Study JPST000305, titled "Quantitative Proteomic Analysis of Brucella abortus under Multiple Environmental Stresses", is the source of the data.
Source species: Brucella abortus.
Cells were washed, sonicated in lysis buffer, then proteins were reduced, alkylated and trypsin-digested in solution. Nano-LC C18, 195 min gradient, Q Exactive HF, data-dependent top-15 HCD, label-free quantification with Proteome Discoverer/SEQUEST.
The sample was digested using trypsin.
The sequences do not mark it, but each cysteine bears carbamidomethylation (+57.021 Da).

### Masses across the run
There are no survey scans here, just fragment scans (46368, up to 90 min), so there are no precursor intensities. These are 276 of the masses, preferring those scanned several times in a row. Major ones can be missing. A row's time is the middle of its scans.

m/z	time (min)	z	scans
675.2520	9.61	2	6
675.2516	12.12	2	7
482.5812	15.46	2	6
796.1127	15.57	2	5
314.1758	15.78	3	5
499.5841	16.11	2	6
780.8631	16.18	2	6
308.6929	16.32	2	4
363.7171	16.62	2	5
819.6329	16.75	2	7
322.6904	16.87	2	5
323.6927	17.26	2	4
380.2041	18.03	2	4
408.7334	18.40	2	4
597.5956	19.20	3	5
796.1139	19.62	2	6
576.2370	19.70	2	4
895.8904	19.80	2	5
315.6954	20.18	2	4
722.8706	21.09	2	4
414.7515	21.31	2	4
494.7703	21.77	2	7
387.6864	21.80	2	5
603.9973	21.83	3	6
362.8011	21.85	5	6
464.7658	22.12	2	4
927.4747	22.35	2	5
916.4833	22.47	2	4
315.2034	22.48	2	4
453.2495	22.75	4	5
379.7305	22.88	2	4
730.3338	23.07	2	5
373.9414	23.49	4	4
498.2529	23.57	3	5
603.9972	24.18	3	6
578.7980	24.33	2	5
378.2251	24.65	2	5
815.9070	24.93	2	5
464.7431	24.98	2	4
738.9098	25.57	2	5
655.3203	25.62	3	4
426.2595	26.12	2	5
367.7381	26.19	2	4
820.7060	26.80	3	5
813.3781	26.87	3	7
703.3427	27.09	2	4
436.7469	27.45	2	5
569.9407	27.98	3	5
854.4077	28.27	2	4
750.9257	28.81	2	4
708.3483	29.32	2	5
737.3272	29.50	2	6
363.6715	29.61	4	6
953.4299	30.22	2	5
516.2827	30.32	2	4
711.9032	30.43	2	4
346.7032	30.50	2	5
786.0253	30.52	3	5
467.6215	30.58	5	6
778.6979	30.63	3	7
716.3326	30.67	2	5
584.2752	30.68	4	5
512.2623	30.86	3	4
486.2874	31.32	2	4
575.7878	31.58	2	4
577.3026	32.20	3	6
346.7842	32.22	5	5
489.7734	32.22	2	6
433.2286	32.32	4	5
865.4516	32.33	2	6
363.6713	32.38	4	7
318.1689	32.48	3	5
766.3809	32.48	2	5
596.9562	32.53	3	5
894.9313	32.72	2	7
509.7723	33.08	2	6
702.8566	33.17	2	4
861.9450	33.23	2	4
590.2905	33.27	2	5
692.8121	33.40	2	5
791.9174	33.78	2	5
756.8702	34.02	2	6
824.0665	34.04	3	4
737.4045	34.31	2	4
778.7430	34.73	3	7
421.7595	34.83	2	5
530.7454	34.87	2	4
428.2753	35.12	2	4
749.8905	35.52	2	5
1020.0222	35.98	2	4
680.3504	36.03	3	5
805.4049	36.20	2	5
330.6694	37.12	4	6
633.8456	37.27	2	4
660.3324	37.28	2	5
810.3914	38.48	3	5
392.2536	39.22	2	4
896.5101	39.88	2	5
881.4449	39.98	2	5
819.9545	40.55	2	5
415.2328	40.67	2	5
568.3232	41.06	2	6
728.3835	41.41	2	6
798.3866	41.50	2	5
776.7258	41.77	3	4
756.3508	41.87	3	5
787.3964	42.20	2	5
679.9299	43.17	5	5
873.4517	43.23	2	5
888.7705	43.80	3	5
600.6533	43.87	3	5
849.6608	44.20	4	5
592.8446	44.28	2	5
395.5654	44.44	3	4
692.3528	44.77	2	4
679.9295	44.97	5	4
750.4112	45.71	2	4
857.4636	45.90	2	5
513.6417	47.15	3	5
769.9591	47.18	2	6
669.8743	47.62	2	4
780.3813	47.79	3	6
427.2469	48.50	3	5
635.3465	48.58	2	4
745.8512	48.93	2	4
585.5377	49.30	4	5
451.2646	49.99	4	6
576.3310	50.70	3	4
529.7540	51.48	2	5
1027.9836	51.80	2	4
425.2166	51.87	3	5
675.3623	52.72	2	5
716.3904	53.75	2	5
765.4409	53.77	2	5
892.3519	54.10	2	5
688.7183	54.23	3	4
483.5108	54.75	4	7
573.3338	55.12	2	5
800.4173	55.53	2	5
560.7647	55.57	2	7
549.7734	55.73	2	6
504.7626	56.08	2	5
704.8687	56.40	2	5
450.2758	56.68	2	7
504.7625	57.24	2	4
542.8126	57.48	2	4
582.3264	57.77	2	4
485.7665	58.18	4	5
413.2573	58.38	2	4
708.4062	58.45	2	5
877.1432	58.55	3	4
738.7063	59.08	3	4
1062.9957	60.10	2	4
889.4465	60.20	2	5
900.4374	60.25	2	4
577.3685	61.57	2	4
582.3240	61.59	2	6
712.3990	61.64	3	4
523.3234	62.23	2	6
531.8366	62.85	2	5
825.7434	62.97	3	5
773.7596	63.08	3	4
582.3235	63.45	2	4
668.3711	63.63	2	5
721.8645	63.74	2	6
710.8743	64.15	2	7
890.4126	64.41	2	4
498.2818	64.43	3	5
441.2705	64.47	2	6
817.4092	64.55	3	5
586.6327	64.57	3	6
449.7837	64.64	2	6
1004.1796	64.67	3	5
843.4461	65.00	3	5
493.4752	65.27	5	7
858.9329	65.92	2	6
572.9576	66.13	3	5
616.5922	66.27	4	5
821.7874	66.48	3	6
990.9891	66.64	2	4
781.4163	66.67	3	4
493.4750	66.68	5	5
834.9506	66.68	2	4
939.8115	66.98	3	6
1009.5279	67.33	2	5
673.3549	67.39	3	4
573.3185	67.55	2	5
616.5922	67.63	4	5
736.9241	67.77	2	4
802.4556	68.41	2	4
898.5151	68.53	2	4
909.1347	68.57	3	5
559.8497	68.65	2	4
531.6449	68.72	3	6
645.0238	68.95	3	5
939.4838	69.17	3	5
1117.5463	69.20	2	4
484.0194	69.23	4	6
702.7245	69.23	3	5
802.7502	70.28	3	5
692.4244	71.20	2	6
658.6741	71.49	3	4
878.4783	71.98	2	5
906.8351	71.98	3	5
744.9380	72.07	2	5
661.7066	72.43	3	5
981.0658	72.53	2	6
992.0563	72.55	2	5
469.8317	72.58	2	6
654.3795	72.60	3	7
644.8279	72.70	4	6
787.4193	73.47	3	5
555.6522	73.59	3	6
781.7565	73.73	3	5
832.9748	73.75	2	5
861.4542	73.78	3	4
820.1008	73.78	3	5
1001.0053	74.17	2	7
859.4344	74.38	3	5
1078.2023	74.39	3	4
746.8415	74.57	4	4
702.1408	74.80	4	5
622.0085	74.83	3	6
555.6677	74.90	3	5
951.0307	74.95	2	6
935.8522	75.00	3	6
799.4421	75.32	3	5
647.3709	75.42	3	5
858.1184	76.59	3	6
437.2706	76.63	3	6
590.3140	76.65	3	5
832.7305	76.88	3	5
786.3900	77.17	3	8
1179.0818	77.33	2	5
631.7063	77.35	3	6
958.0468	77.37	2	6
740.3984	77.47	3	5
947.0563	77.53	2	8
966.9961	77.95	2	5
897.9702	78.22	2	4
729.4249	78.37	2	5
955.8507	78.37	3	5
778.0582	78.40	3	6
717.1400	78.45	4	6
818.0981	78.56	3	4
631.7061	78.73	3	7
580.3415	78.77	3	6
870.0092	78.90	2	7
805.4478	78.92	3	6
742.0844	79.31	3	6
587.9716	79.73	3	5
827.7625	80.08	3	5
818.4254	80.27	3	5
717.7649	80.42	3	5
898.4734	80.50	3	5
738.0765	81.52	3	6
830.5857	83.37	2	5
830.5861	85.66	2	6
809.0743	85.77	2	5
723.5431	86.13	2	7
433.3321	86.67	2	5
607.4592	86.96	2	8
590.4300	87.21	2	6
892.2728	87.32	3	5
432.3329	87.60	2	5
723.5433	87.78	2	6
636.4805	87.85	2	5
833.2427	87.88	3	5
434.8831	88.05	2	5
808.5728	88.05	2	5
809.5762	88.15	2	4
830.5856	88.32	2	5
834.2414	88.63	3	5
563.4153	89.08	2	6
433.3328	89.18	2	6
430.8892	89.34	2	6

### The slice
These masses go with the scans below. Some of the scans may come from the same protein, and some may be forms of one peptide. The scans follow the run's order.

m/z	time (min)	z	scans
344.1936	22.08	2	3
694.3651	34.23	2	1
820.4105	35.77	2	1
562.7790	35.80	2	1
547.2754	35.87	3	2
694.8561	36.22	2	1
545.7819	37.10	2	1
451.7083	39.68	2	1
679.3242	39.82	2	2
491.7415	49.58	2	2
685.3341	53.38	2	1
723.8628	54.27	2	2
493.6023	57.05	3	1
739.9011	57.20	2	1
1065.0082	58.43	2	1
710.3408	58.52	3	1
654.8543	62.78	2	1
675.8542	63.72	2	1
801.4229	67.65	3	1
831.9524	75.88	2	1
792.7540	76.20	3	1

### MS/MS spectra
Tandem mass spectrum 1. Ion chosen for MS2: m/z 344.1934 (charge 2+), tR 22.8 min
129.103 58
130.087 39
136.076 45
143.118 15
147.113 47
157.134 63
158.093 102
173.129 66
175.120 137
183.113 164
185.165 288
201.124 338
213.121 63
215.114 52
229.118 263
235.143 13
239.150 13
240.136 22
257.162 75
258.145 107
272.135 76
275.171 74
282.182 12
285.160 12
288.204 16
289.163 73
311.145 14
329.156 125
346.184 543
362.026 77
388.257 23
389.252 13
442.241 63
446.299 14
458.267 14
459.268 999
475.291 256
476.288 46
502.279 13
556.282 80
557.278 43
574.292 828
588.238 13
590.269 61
Identified fragments: 459.27 y5, 574.29 y6, 346.18 y4, 201.12 a2, 229.12 b2, 175.12 y1, 329.16 y4-NH3, 158.09 y1-NH3, 556.28 y6-H2O, 272.14 y3-NH3, 289.16 y3, 442.24 y5-NH3, 215.11 y2-NH3
Putative peptide: IDLGGGR - 99%
Source protein: Outer membrane lipoprotein carrier protein LolA (BruAb1_1978, Q57AQ2)

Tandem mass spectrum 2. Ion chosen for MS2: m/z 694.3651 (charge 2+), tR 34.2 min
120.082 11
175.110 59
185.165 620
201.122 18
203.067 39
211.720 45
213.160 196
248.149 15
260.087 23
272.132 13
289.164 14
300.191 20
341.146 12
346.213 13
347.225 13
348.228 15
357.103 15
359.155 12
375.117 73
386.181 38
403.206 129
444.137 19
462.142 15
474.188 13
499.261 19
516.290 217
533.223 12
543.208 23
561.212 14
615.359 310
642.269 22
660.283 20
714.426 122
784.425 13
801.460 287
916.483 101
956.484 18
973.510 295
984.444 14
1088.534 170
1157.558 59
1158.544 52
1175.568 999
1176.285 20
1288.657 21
Identified fragments: 1175.57 y11, 185.17 a2, 615.36 y5, 973.51 y9, 801.46 y7, 516.29 y4, 213.16 b2, 1088.53 y10, 403.21 y3, 714.43 y6, 916.48 y8, 375.12 internal SDGD, 1157.56 y11-H2O, 1158.54 y11-NH3, 203.07 internal SD, 386.18 y3-NH3, 260.09 internal SDG, 1288.66 y12, 300.19 b3, 499.26 y4-NH3, 201.12 internal IS, 956.48 y9-NH3, 289.16 y2, 359.16 internal GDSV
Putative peptide: VISDGDSVVINNR - 99%
Source protein: Outer membrane lipoprotein carrier protein LolA (BruAb1_1978, Q57AQ2)

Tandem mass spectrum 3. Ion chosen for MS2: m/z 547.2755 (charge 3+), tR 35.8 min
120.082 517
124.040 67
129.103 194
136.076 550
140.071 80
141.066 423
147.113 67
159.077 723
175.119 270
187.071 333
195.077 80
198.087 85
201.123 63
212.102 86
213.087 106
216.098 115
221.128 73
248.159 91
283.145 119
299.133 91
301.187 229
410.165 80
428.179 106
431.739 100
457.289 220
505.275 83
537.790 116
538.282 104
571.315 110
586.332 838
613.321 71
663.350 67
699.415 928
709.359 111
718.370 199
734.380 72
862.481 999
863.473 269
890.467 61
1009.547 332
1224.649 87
Identified fragments: 862.48 y7, 699.42 y6, 586.33 y5, 159.08 a2, 136.08 imm Y, 120.08 imm F, 187.07 b2, 1009.55 y8, 301.19 y3, 457.29 y4, 718.37 y13-H2O++, 129.10 y1-H2O, 216.10 internal TGG, 431.74 y7++, 1224.65 y11, 198.09 internal TGG-H2O, 505.28 y8++, 663.35 y12++, 147.11 y1
Putative peptide: GEQTGGTFYIERPGK - 99%
Source protein: Outer membrane lipoprotein carrier protein LolA (BruAb1_1978, Q57AQ2)

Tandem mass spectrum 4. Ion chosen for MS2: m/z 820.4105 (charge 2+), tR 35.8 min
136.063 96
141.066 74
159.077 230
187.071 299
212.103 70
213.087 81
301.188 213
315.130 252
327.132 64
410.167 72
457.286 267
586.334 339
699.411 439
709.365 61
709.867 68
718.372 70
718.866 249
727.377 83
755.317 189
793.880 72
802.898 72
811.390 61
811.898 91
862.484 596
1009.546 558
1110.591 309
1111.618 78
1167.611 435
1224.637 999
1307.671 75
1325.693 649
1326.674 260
The same neutral mass as scan 3, in a different charge state and at about the same time. The peaks in common include scan 3's b2, y3, y4, y5, y6, y7, y8 and y11.
Identified fragments: 1224.64 y11, 1325.69 y12, 862.48 y7, 1009.55 y8, 699.41 y6, 1167.61 y10, 586.33 y5, 1110.59 y9, 187.07 b2, 457.29 y4, 315.13 b3, 718.87 y13-NH3++, 159.08 a2, 301.19 y3, 811.90 precursor-NH3++, 727.38 y13++, 1307.67 y12-H2O, 718.37 y13-H2O++, 811.39 precursor-H2O++
Putative peptide: GEQTGGTFYIERPGK - 99%
Source protein: Outer membrane lipoprotein carrier protein LolA (BruAb1_1978, Q57AQ2)

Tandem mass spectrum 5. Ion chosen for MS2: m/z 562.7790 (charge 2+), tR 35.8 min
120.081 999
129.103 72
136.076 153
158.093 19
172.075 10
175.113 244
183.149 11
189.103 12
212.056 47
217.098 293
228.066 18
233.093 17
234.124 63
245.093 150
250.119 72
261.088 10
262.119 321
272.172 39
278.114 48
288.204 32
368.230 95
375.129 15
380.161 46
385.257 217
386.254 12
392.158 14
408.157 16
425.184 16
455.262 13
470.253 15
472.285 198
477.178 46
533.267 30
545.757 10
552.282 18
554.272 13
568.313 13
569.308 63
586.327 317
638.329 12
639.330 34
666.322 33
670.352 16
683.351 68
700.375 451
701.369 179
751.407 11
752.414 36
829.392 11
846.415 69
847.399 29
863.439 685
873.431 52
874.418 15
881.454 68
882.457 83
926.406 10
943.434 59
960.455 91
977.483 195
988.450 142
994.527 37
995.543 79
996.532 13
Identified fragments: 120.08 imm F, 863.44 y7, 700.38 y6, 262.12 b2, 586.33 y5, 385.26 y3, 472.29 y4, 977.48 y8, 136.08 imm Y, 245.09 b2-NH3, 368.23 y3-NH3, 960.46 y8-NH3, 250.12 internal NY-CO, 846.42 y7-NH3, 683.35 y6-NH3, 569.31 y5-NH3, 234.12 a2, 278.11 internal NY, 288.20 y2, 158.09 y1-NH3, 408.16 b3-NH3, 425.18 b3, 392.16 internal NYN, 455.26 y4-NH3
Putative peptide: FNYNNSPIR - 99%
Source protein: Outer membrane lipoprotein carrier protein LolA (BruAb1_1978, Q57AQ2)

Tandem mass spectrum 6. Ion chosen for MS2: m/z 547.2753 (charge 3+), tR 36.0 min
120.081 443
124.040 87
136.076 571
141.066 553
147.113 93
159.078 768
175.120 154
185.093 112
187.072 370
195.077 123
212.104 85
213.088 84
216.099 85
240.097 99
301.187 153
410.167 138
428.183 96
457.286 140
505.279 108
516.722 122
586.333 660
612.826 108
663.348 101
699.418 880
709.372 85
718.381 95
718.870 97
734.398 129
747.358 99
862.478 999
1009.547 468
The same precursor as scan 3 and at about the same time. Shared peaks include that scan's y3, y4, y5, y6, y7, y8, y8++ and y12++.
Identified fragments: 862.48 y7, 699.42 y6, 159.08 a2, 586.33 y5, 136.08 imm Y, 1009.55 y8, 120.08 imm F, 187.07 b2, 301.19 y3, 457.29 y4, 505.28 y8++, 612.83 y11++, 663.35 y12++, 747.36 b14++, 718.87 y13-NH3++, 147.11 y1, 216.10 internal TGG
Putative peptide: GEQTGGTFYIERPGK - 99%
Source protein: Outer membrane lipoprotein carrier protein LolA (BruAb1_1978, Q57AQ2)

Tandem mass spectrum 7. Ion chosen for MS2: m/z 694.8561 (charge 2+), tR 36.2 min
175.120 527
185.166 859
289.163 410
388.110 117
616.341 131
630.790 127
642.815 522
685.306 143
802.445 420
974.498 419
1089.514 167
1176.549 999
Relative to scan 2, the neutral mass is about 0.98 Da heavier. The peaks in common include that scan's y2. Moved by the same mass: that scan's y5 to 616.34, y7 to 802.45, y9 to 974.50, y10 to 1089.51, y11 to 1176.55.
Identified fragments: 1176.55 y11, 185.17 a2, 175.12 y1, 802.45 y7, 974.50 y9, 289.16 y2, 1089.51 y10, 616.34 y5
Putative peptide: VISDGDSVVIN[Deamidated]NR - 80% / VISDGDSVVINN[Deamidated]R - 20%
Too few site-determining ions to place the modification firmly.
Source protein: Outer membrane lipoprotein carrier protein LolA (BruAb1_1978, Q57AQ2)

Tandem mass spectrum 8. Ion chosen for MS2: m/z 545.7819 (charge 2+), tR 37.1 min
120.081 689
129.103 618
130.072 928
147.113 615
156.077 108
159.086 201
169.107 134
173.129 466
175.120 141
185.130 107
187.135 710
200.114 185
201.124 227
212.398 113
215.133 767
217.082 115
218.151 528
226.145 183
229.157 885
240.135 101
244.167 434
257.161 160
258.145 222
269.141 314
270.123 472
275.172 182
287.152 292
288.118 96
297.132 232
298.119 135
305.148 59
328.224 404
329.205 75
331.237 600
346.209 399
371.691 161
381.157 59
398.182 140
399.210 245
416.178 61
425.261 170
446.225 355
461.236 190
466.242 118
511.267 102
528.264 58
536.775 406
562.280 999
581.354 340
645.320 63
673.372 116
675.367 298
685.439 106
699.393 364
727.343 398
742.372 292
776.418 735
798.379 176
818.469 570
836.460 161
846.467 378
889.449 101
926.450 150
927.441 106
Identified fragments: 562.28 y5, 776.42 y7, 129.10 y1-H2O, 147.11 y1, 536.78 precursor-H2O++, 346.21 y3, 727.34 b6-H2O, 675.37 y6, 287.15 a2, 297.13 b2-H2O, 258.15 y2-NH3, 461.24 y4, 275.17 y2, 798.38 b7-H2O, 257.16 y2-H2O, 926.45 b8-H2O, 398.18 b3-H2O, 298.12 b2-NH3, 511.27 b4-H2O, 288.12 internal TDA, 416.18 internal TDAQ
Putative peptide: QWTITDAQK - 99%
Source protein: Outer membrane lipoprotein carrier protein LolA (BruAb1_1978, Q57AQ2)

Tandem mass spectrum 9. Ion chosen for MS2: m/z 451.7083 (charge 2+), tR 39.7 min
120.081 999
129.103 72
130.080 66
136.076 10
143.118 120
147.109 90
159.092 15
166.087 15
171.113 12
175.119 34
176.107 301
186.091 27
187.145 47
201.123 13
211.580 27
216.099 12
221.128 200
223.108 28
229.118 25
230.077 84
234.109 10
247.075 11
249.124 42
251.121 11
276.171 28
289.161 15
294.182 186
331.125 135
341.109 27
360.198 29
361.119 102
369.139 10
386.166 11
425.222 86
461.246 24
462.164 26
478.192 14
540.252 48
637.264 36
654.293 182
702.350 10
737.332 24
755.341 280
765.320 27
Identified fragments: 120.08 imm F, 755.34 y6, 221.13 a2, 294.18 y2, 654.29 y5, 331.13 internal TND, 361.12 internal NDM, 425.22 y3, 230.08 internal ND, 129.10 y1-H2O, 540.25 y4, 249.12 b2, 637.26 y5-NH3, 276.17 y2-H2O, 462.16 internal TNDM, 737.33 y6-H2O, 478.19 b4, 216.10 internal TN, 247.08 internal DM
Putative peptide: FTNDMFK - 99%
Source protein: Outer membrane lipoprotein carrier protein LolA (BruAb1_1978, Q57AQ2)

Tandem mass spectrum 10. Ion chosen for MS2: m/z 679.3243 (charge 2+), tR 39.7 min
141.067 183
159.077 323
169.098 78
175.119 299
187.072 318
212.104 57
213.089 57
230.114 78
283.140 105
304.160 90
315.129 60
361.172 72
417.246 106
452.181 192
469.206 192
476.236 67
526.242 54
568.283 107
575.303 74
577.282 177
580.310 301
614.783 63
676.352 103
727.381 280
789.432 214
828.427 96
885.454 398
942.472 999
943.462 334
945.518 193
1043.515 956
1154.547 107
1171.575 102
Against scan 6, this peptide measures about 282.17 Da lighter. The peaks in common include scan 6's b2. Shifted by that mass: that scan's y4 to 175.12 (y1 here), y5 to 304.16 (y2 here), y6 to 417.25 (y3 here), y7 to 580.31 (y4 here), y8 to 727.38 (y5 here).
Identified fragments: 942.47 y8, 1043.52 y9, 885.45 y7, 159.08 a2, 187.07 b2, 580.31 y4, 175.12 y1, 727.38 y5, 469.21 internal GTFY, 577.28 y10-H2O++, 1154.55 y10-NH3, 417.25 y3, 1171.58 y10, 828.43 y6, 304.16 y2, 230.11 internal QT, 315.13 b3, 212.10 internal QT-H2O
Putative peptide: GEQTGGTFYIER - 99%
Source protein: Outer membrane lipoprotein carrier protein LolA (BruAb1_1978, Q57AQ2)

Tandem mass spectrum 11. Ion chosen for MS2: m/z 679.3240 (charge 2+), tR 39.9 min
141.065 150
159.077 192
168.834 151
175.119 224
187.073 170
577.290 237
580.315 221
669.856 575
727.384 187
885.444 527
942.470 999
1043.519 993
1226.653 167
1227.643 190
The same precursor as scan 10 and at about the same time. The peaks in common include that scan's b2, y1, y4, y5, y7, y8 and y9.
Identified fragments: 942.47 y8, 1043.52 y9, 885.44 y7, 577.29 y10-H2O++, 175.12 y1, 580.32 y4, 159.08 a2, 727.38 y5, 187.07 b2
Putative peptide: GEQTGGTFYIER - 99%
Source protein: Outer membrane lipoprotein carrier protein LolA (BruAb1_1978, Q57AQ2)

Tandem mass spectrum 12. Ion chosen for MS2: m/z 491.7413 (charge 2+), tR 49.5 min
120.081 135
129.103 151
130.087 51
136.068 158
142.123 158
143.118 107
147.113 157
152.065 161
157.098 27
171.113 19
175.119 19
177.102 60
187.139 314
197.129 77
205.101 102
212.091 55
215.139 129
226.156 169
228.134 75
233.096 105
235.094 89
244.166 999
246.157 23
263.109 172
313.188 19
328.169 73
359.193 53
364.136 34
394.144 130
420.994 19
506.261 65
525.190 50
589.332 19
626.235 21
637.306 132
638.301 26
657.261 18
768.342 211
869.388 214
Identified fragments: 244.17 y2, 869.39 y7, 768.34 y6, 226.16 y2-H2O, 147.11 y1, 129.10 y1-H2O, 120.08 imm F, 637.31 y5, 394.14 internal MFD, 215.14 b2, 233.10 internal TM, 205.10 internal TM-CO, 197.13 b2-H2O, 328.17 b3-H2O, 506.26 y4, 359.19 y3, 130.09 y1-NH3, 364.14 internal TMM
Putative peptide: ITMMFDPK - 99%
Source protein: Outer membrane lipoprotein carrier protein LolA (BruAb1_1978, Q57AQ2)

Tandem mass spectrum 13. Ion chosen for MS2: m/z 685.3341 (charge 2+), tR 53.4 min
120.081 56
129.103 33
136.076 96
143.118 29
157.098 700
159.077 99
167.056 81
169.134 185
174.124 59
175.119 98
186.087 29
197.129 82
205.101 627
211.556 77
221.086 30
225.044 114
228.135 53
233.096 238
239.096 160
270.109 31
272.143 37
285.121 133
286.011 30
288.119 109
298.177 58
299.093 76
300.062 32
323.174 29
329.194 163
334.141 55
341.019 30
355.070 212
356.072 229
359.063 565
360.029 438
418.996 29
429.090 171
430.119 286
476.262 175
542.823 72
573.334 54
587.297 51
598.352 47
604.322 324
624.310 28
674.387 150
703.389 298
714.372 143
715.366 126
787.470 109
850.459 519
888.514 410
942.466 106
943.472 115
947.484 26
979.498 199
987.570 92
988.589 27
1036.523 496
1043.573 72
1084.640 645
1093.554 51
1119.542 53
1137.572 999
Identified fragments: 1137.57 y10, 205.10 a2, 850.46 y7, 1036.52 y9, 604.32 y5, 703.39 y6, 233.10 b2, 979.50 y8, 476.26 y4, 329.19 y3, 288.12 internal TGE, 175.12 y1, 120.08 imm F, 334.14 b3, 587.30 y5-NH3, 270.11 internal TGE-H2O
Putative peptide: TMTGEFVQFGPR - 99%
Source protein: Outer membrane lipoprotein carrier protein LolA (BruAb1_1978, Q57AQ2)
Likely interfering peptide: VGQPVTLTVDALR/2 at m/z 684.90, with 157.10 b2, 573.33 y5, 674.39 y6, 787.47 y7, 888.51 y8, 1084.64 y10

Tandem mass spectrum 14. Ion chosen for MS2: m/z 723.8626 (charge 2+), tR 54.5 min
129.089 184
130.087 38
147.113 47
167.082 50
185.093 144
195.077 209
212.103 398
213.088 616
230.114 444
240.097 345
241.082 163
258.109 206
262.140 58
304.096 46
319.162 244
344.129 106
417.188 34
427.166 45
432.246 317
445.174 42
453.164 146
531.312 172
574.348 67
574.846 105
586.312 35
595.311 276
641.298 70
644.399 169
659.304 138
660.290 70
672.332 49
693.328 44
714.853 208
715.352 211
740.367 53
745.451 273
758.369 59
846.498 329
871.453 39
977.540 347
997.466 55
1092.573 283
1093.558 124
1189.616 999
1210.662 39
Identified fragments: 1189.62 y11, 213.09 internal PD, 230.11 a2, 977.54 y9, 240.10 b2-H2O, 846.50 y8, 432.25 y4, 1092.57 y10, 595.31 y11++, 745.45 y7, 319.16 y3, 715.35 precursor-NH3++, 714.85 precursor-H2O++, 258.11 b2, 531.31 y5, 644.40 y6, 241.08 b2-NH3, 453.16 b4-NH3, 185.09 internal PD-CO, 659.30 internal PDMTTL, 344.13 internal PDM, 262.14 y2, 997.47 b9-H2O, 147.11 y1, 445.17 internal PDMT, 130.09 y1-NH3, 586.31 y11-H2O++
Putative peptide: QEPDMTTLVLGDK - 99%
Source protein: Outer membrane lipoprotein carrier protein LolA (BruAb1_1978, Q57AQ2)

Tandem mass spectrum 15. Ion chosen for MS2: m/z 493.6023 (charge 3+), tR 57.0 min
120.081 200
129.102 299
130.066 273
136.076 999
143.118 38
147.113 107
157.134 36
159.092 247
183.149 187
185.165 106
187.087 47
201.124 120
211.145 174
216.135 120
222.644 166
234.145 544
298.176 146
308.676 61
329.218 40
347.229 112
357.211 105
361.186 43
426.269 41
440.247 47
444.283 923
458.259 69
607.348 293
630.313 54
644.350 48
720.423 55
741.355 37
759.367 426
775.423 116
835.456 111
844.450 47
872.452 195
Identified fragments: 136.08 imm Y, 444.28 y4, 234.15 y2, 759.37 b6, 129.10 y1-H2O, 607.35 y5, 159.09 imm W, 872.45 b7, 183.15 internal PL-CO, 211.15 internal PL, 222.64 y4++, 298.18 internal PLS, 216.14 y2-H2O, 201.12 internal LS, 347.23 y3, 835.46 y7, 147.11 y1, 357.21 b3, 458.26 b4, 720.42 y6, 440.25 b4-H2O, 426.27 y4-H2O, 329.22 a3, 741.36 b6-H2O
Putative peptide: KLDTWDLYPLSK - 99%
Source protein: Outer membrane lipoprotein carrier protein LolA (BruAb1_1978, Q57AQ2)

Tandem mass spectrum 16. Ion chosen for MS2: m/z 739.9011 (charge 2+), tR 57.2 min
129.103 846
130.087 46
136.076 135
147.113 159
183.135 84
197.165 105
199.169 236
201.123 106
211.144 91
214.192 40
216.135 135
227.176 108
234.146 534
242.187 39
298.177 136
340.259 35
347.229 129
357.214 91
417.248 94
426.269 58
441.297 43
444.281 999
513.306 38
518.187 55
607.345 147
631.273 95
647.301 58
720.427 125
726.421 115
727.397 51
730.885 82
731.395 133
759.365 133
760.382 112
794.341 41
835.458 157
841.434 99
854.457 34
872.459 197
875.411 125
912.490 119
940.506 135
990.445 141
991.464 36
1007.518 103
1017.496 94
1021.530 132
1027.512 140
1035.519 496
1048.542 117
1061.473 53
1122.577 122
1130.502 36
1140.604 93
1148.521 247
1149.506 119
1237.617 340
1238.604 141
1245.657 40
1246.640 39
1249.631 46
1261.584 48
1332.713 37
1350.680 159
The same neutral mass as scan 15, at another charge and at about the same time. Shared peaks include that scan's b7, y1, y2, y3, y4, y5, y6 and y7.
Identified fragments: 444.28 y4, 129.10 y1-H2O, 234.15 y2, 1035.52 b8, 1237.62 y10, 872.46 b7, 1350.68 y11, 147.11 y1, 835.46 y7, 607.35 y5, 298.18 internal PLS, 136.08 imm Y, 216.14 y2-H2O, 731.40 precursor-NH3++, 759.37 b6, 1021.53 y8, 347.23 y3, 720.43 y6, 1122.58 y9, 201.12 internal LS, 1007.52 a8, 1017.50 b8-H2O, 357.21 b3, 211.14 internal PL, 730.89 precursor-H2O++, 426.27 y4-H2O, 518.19 internal DTWD, 130.09 y1-NH3, 1245.66 b10, 214.19 a2, 242.19 b2, 854.46 b7-H2O
Putative peptide: KLDTWDLYPLSK - 99%
Source protein: Outer membrane lipoprotein carrier protein LolA (BruAb1_1978, Q57AQ2)

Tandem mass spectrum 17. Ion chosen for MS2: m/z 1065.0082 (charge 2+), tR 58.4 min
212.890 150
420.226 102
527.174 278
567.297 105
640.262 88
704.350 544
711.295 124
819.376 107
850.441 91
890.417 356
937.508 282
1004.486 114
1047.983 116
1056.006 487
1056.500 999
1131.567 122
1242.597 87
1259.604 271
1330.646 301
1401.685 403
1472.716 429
Identified fragments: 1056.50 precursor-NH3++, 704.35 y6, 1056.01 precursor-H2O++, 1472.72 y14, 1401.69 y13, 890.42 y8, 1330.65 y12, 527.17 b6-NH3, 1259.60 y11, 711.30 b8-NH3, 1131.57 y10, 819.38 y7, 567.30 y5, 420.23 y4, 850.44 y17++, 640.26 b7-NH3, 1242.60 y11-NH3
Putative peptide: QGEDGGIAAAQQIADHFSSAR - 99%
Source protein: Outer membrane lipoprotein carrier protein LolA (BruAb1_1978, Q57AQ2)

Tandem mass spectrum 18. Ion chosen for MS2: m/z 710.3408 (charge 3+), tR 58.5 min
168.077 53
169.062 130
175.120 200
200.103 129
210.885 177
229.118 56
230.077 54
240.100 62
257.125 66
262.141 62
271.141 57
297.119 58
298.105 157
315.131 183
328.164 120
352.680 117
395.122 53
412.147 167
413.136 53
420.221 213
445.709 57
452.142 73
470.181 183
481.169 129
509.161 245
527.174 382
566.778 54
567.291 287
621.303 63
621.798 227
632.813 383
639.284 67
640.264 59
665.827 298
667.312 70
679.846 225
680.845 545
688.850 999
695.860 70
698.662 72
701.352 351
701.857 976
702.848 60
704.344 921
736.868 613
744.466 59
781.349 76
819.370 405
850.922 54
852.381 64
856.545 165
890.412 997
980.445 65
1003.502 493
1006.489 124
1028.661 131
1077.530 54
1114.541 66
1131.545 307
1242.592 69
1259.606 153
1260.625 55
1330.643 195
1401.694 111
Same neutral mass as scan 17, in a different charge state and at about the same time. The peaks in common include that scan's y5, y6, y7, y8, y10, y11, y12 and y13.
Identified fragments: 890.41 y8, 704.34 y6, 736.87 y14++, 1003.50 y9, 819.37 y7, 527.17 b6-NH3, 701.35 y13++, 1131.55 y10, 665.83 y12++, 567.29 y5, 621.80 y11-NH3++, 420.22 y4, 175.12 y1, 1330.64 y12, 315.13 b3, 412.15 b4-H2O, 298.11 b3-NH3, 1259.61 y11, 169.06 b2-NH3, 200.10 internal AQ, 328.16 internal AQQ, 352.68 y6++, 1401.69 y13, 781.35 b9-H2O, 1242.59 y11-NH3, 639.28 b7-H2O, 1114.54 y10-NH3, 257.13 internal QQ, 980.45 b11-H2O, 852.38 b10-H2O, 621.30 y11-H2O++, 640.26 b7-NH3, 297.12 b3-H2O, 271.14 internal AAQ, 445.71 y8++, 230.08 internal DGG, 168.08 b2-H2O, 413.14 b4-NH3
Putative peptide: QGEDGGIAAAQQIADHFSSAR - 99%
Source protein: Outer membrane lipoprotein carrier protein LolA (BruAb1_1978, Q57AQ2)

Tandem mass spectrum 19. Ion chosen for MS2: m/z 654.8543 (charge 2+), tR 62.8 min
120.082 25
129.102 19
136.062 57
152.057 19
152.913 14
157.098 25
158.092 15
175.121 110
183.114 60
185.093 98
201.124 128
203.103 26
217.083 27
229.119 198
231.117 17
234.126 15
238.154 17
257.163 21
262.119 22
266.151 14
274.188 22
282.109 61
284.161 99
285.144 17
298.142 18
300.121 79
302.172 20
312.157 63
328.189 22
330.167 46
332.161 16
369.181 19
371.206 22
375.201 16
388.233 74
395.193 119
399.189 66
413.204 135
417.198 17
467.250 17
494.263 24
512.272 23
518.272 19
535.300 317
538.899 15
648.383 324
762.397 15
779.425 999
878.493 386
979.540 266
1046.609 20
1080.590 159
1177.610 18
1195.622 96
Identified fragments: 779.43 y6, 878.49 y7, 648.38 y5, 535.30 y4, 979.54 y8, 229.12 b2, 1080.59 y9, 413.20 b4-H2O, 201.12 a2, 175.12 y1, 185.09 internal TT-H2O, 1195.62 y10, 388.23 y3, 312.16 b3-H2O, 330.17 b3, 217.08 internal DT, 203.10 internal TT, 120.08 imm F, 512.27 b5-H2O, 262.12 internal FN, 371.21 y3-NH3, 274.19 y2, 257.16 y2-NH3, 302.17 a3, 518.27 y4-NH3, 1177.61 y10-H2O, 231.12 internal VM, 417.20 internal DTTV, 375.20 internal IFN, 234.13 internal FN-CO, 762.40 y6-NH3, 158.09 y1-NH3
Putative peptide: LDTTVMIFNVR - 99%
Source protein: Outer membrane lipoprotein carrier protein LolA (BruAb1_1978, Q57AQ2)

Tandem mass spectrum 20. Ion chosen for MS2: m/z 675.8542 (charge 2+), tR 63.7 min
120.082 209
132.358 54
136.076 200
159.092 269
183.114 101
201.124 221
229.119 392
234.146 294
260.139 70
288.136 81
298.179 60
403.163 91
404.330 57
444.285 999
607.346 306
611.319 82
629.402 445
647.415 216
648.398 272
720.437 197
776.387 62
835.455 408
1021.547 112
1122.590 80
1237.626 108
Against scan 15, this peptide measures about 128.09 Da lighter. The peaks in common include scan 15's y2, y4, y5, y6 and y7. Moved by the same mass: scan 15's b3 to 229.12 (b2 here).
Identified fragments: 444.29 y4, 835.46 y7, 229.12 b2, 607.35 y5, 234.15 y2, 159.09 imm W, 201.12 a2, 136.08 imm Y, 720.44 y6, 1021.55 y8, 1237.63 y10, 403.16 internal DTW, 288.14 internal TW, 1122.59 y9, 260.14 internal TW-CO, 298.18 internal PLS
Putative peptide: LDTWDLYPLSK - 99%
Source protein: Outer membrane lipoprotein carrier protein LolA (BruAb1_1978, Q57AQ2)

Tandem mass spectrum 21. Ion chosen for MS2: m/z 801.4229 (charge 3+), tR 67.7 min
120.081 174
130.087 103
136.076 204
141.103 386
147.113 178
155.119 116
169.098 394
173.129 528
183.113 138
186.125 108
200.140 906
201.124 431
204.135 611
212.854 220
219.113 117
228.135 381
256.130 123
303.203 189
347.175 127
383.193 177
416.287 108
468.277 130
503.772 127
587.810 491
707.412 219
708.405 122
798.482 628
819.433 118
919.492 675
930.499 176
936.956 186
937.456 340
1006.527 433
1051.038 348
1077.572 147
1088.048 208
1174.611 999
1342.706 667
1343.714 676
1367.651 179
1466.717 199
Identified fragments: 1174.61 y12, 1343.71 y14 iso1, 919.49 y9, 1342.71 y14, 173.13 a2, 587.81 y12++, 1006.53 y10, 201.12 b2, 169.10 internal PA, 141.10 internal PA-CO, 707.41 y7, 147.11 y1, 120.08 imm F, 1077.57 y11, 183.11 b2-H2O, 347.18 internal FAQ, 503.77 y10++, 256.13 internal PAS, 819.43 b8, 219.11 internal AF, 130.09 y1-NH3
Putative peptide: TVVETAFAQLPAPASPDFGVSAVK - 90%
Source protein: Thiol:disulfide interchange protein DsbD N-terminal domain-containing protein (BruAb1_0501, Q57EP2)

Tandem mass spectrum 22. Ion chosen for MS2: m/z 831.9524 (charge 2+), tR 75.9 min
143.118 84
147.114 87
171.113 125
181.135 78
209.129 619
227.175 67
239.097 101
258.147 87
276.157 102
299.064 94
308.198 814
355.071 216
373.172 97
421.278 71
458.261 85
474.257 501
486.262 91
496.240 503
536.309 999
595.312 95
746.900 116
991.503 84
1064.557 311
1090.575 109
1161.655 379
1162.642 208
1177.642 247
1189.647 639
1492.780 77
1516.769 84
Identified fragments: nothing assigned
Putative peptide: no peptide assigned

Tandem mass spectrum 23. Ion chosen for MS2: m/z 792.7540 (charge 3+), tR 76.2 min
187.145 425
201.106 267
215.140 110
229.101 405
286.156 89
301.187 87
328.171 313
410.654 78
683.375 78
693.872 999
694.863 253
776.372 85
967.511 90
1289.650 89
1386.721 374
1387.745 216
Identified fragments: nothing assigned
Putative peptide: unassigned

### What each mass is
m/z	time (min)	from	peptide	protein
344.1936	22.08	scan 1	IDLGGGR	Outer membrane lipoprotein carrier protein LolA (Q57AQ2)
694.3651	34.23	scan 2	VISDGDSVVINNR	Outer membrane lipoprotein carrier protein LolA (Q57AQ2)
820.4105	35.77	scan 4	GEQTGGTFYIERPGK	Outer membrane lipoprotein carrier protein LolA (Q57AQ2)
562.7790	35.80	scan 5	FNYNNSPIR	Outer membrane lipoprotein carrier protein LolA (Q57AQ2)
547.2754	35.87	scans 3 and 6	GEQTGGTFYIERPGK	Outer membrane lipoprotein carrier protein LolA (Q57AQ2)
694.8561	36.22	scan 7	VISDGDSVVIN[Deamidated]NR (site uncertain)	Outer membrane lipoprotein carrier protein LolA (Q57AQ2)
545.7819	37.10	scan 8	QWTITDAQK	Outer membrane lipoprotein carrier protein LolA (Q57AQ2)
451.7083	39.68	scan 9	FTNDMFK	Outer membrane lipoprotein carrier protein LolA (Q57AQ2)
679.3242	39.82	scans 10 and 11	GEQTGGTFYIER	Outer membrane lipoprotein carrier protein LolA (Q57AQ2)
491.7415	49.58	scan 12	ITMMFDPK	Outer membrane lipoprotein carrier protein LolA (Q57AQ2)
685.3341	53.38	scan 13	TMTGEFVQFGPR	Outer membrane lipoprotein carrier protein LolA (Q57AQ2)
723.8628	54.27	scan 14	QEPDMTTLVLGDK	Outer membrane lipoprotein carrier protein LolA (Q57AQ2)
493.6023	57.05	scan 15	KLDTWDLYPLSK	Outer membrane lipoprotein carrier protein LolA (Q57AQ2)
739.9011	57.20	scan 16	KLDTWDLYPLSK	Outer membrane lipoprotein carrier protein LolA (Q57AQ2)
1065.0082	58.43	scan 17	QGEDGGIAAAQQIADHFSSAR	Outer membrane lipoprotein carrier protein LolA (Q57AQ2)
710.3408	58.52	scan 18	QGEDGGIAAAQQIADHFSSAR	Outer membrane lipoprotein carrier protein LolA (Q57AQ2)
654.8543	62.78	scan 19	LDTTVMIFNVR	Outer membrane lipoprotein carrier protein LolA (Q57AQ2)
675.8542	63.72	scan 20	LDTWDLYPLSK	Outer membrane lipoprotein carrier protein LolA (Q57AQ2)
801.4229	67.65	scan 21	TVVETAFAQLPAPASPDFGVSAVK	Thiol:disulfide interchange protein DsbD N-terminal domain-containing protein (Q57EP2)
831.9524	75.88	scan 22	no label	-
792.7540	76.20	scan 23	no label	-

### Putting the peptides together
- Scans 1, 2, 3, 4, 5, 6, 7, 8, 9, 10, 11, 12, 13, 14, 15, 16, 17, 18, 19 and 20: 14 peptides of Outer membrane lipoprotein carrier protein LolA (BruAb1_1978, Q57AQ2). These scans cover residues 48-95, 98-131, 142-148, 154-166, 174-181, 187-206 and 211-217 of its 230 residues.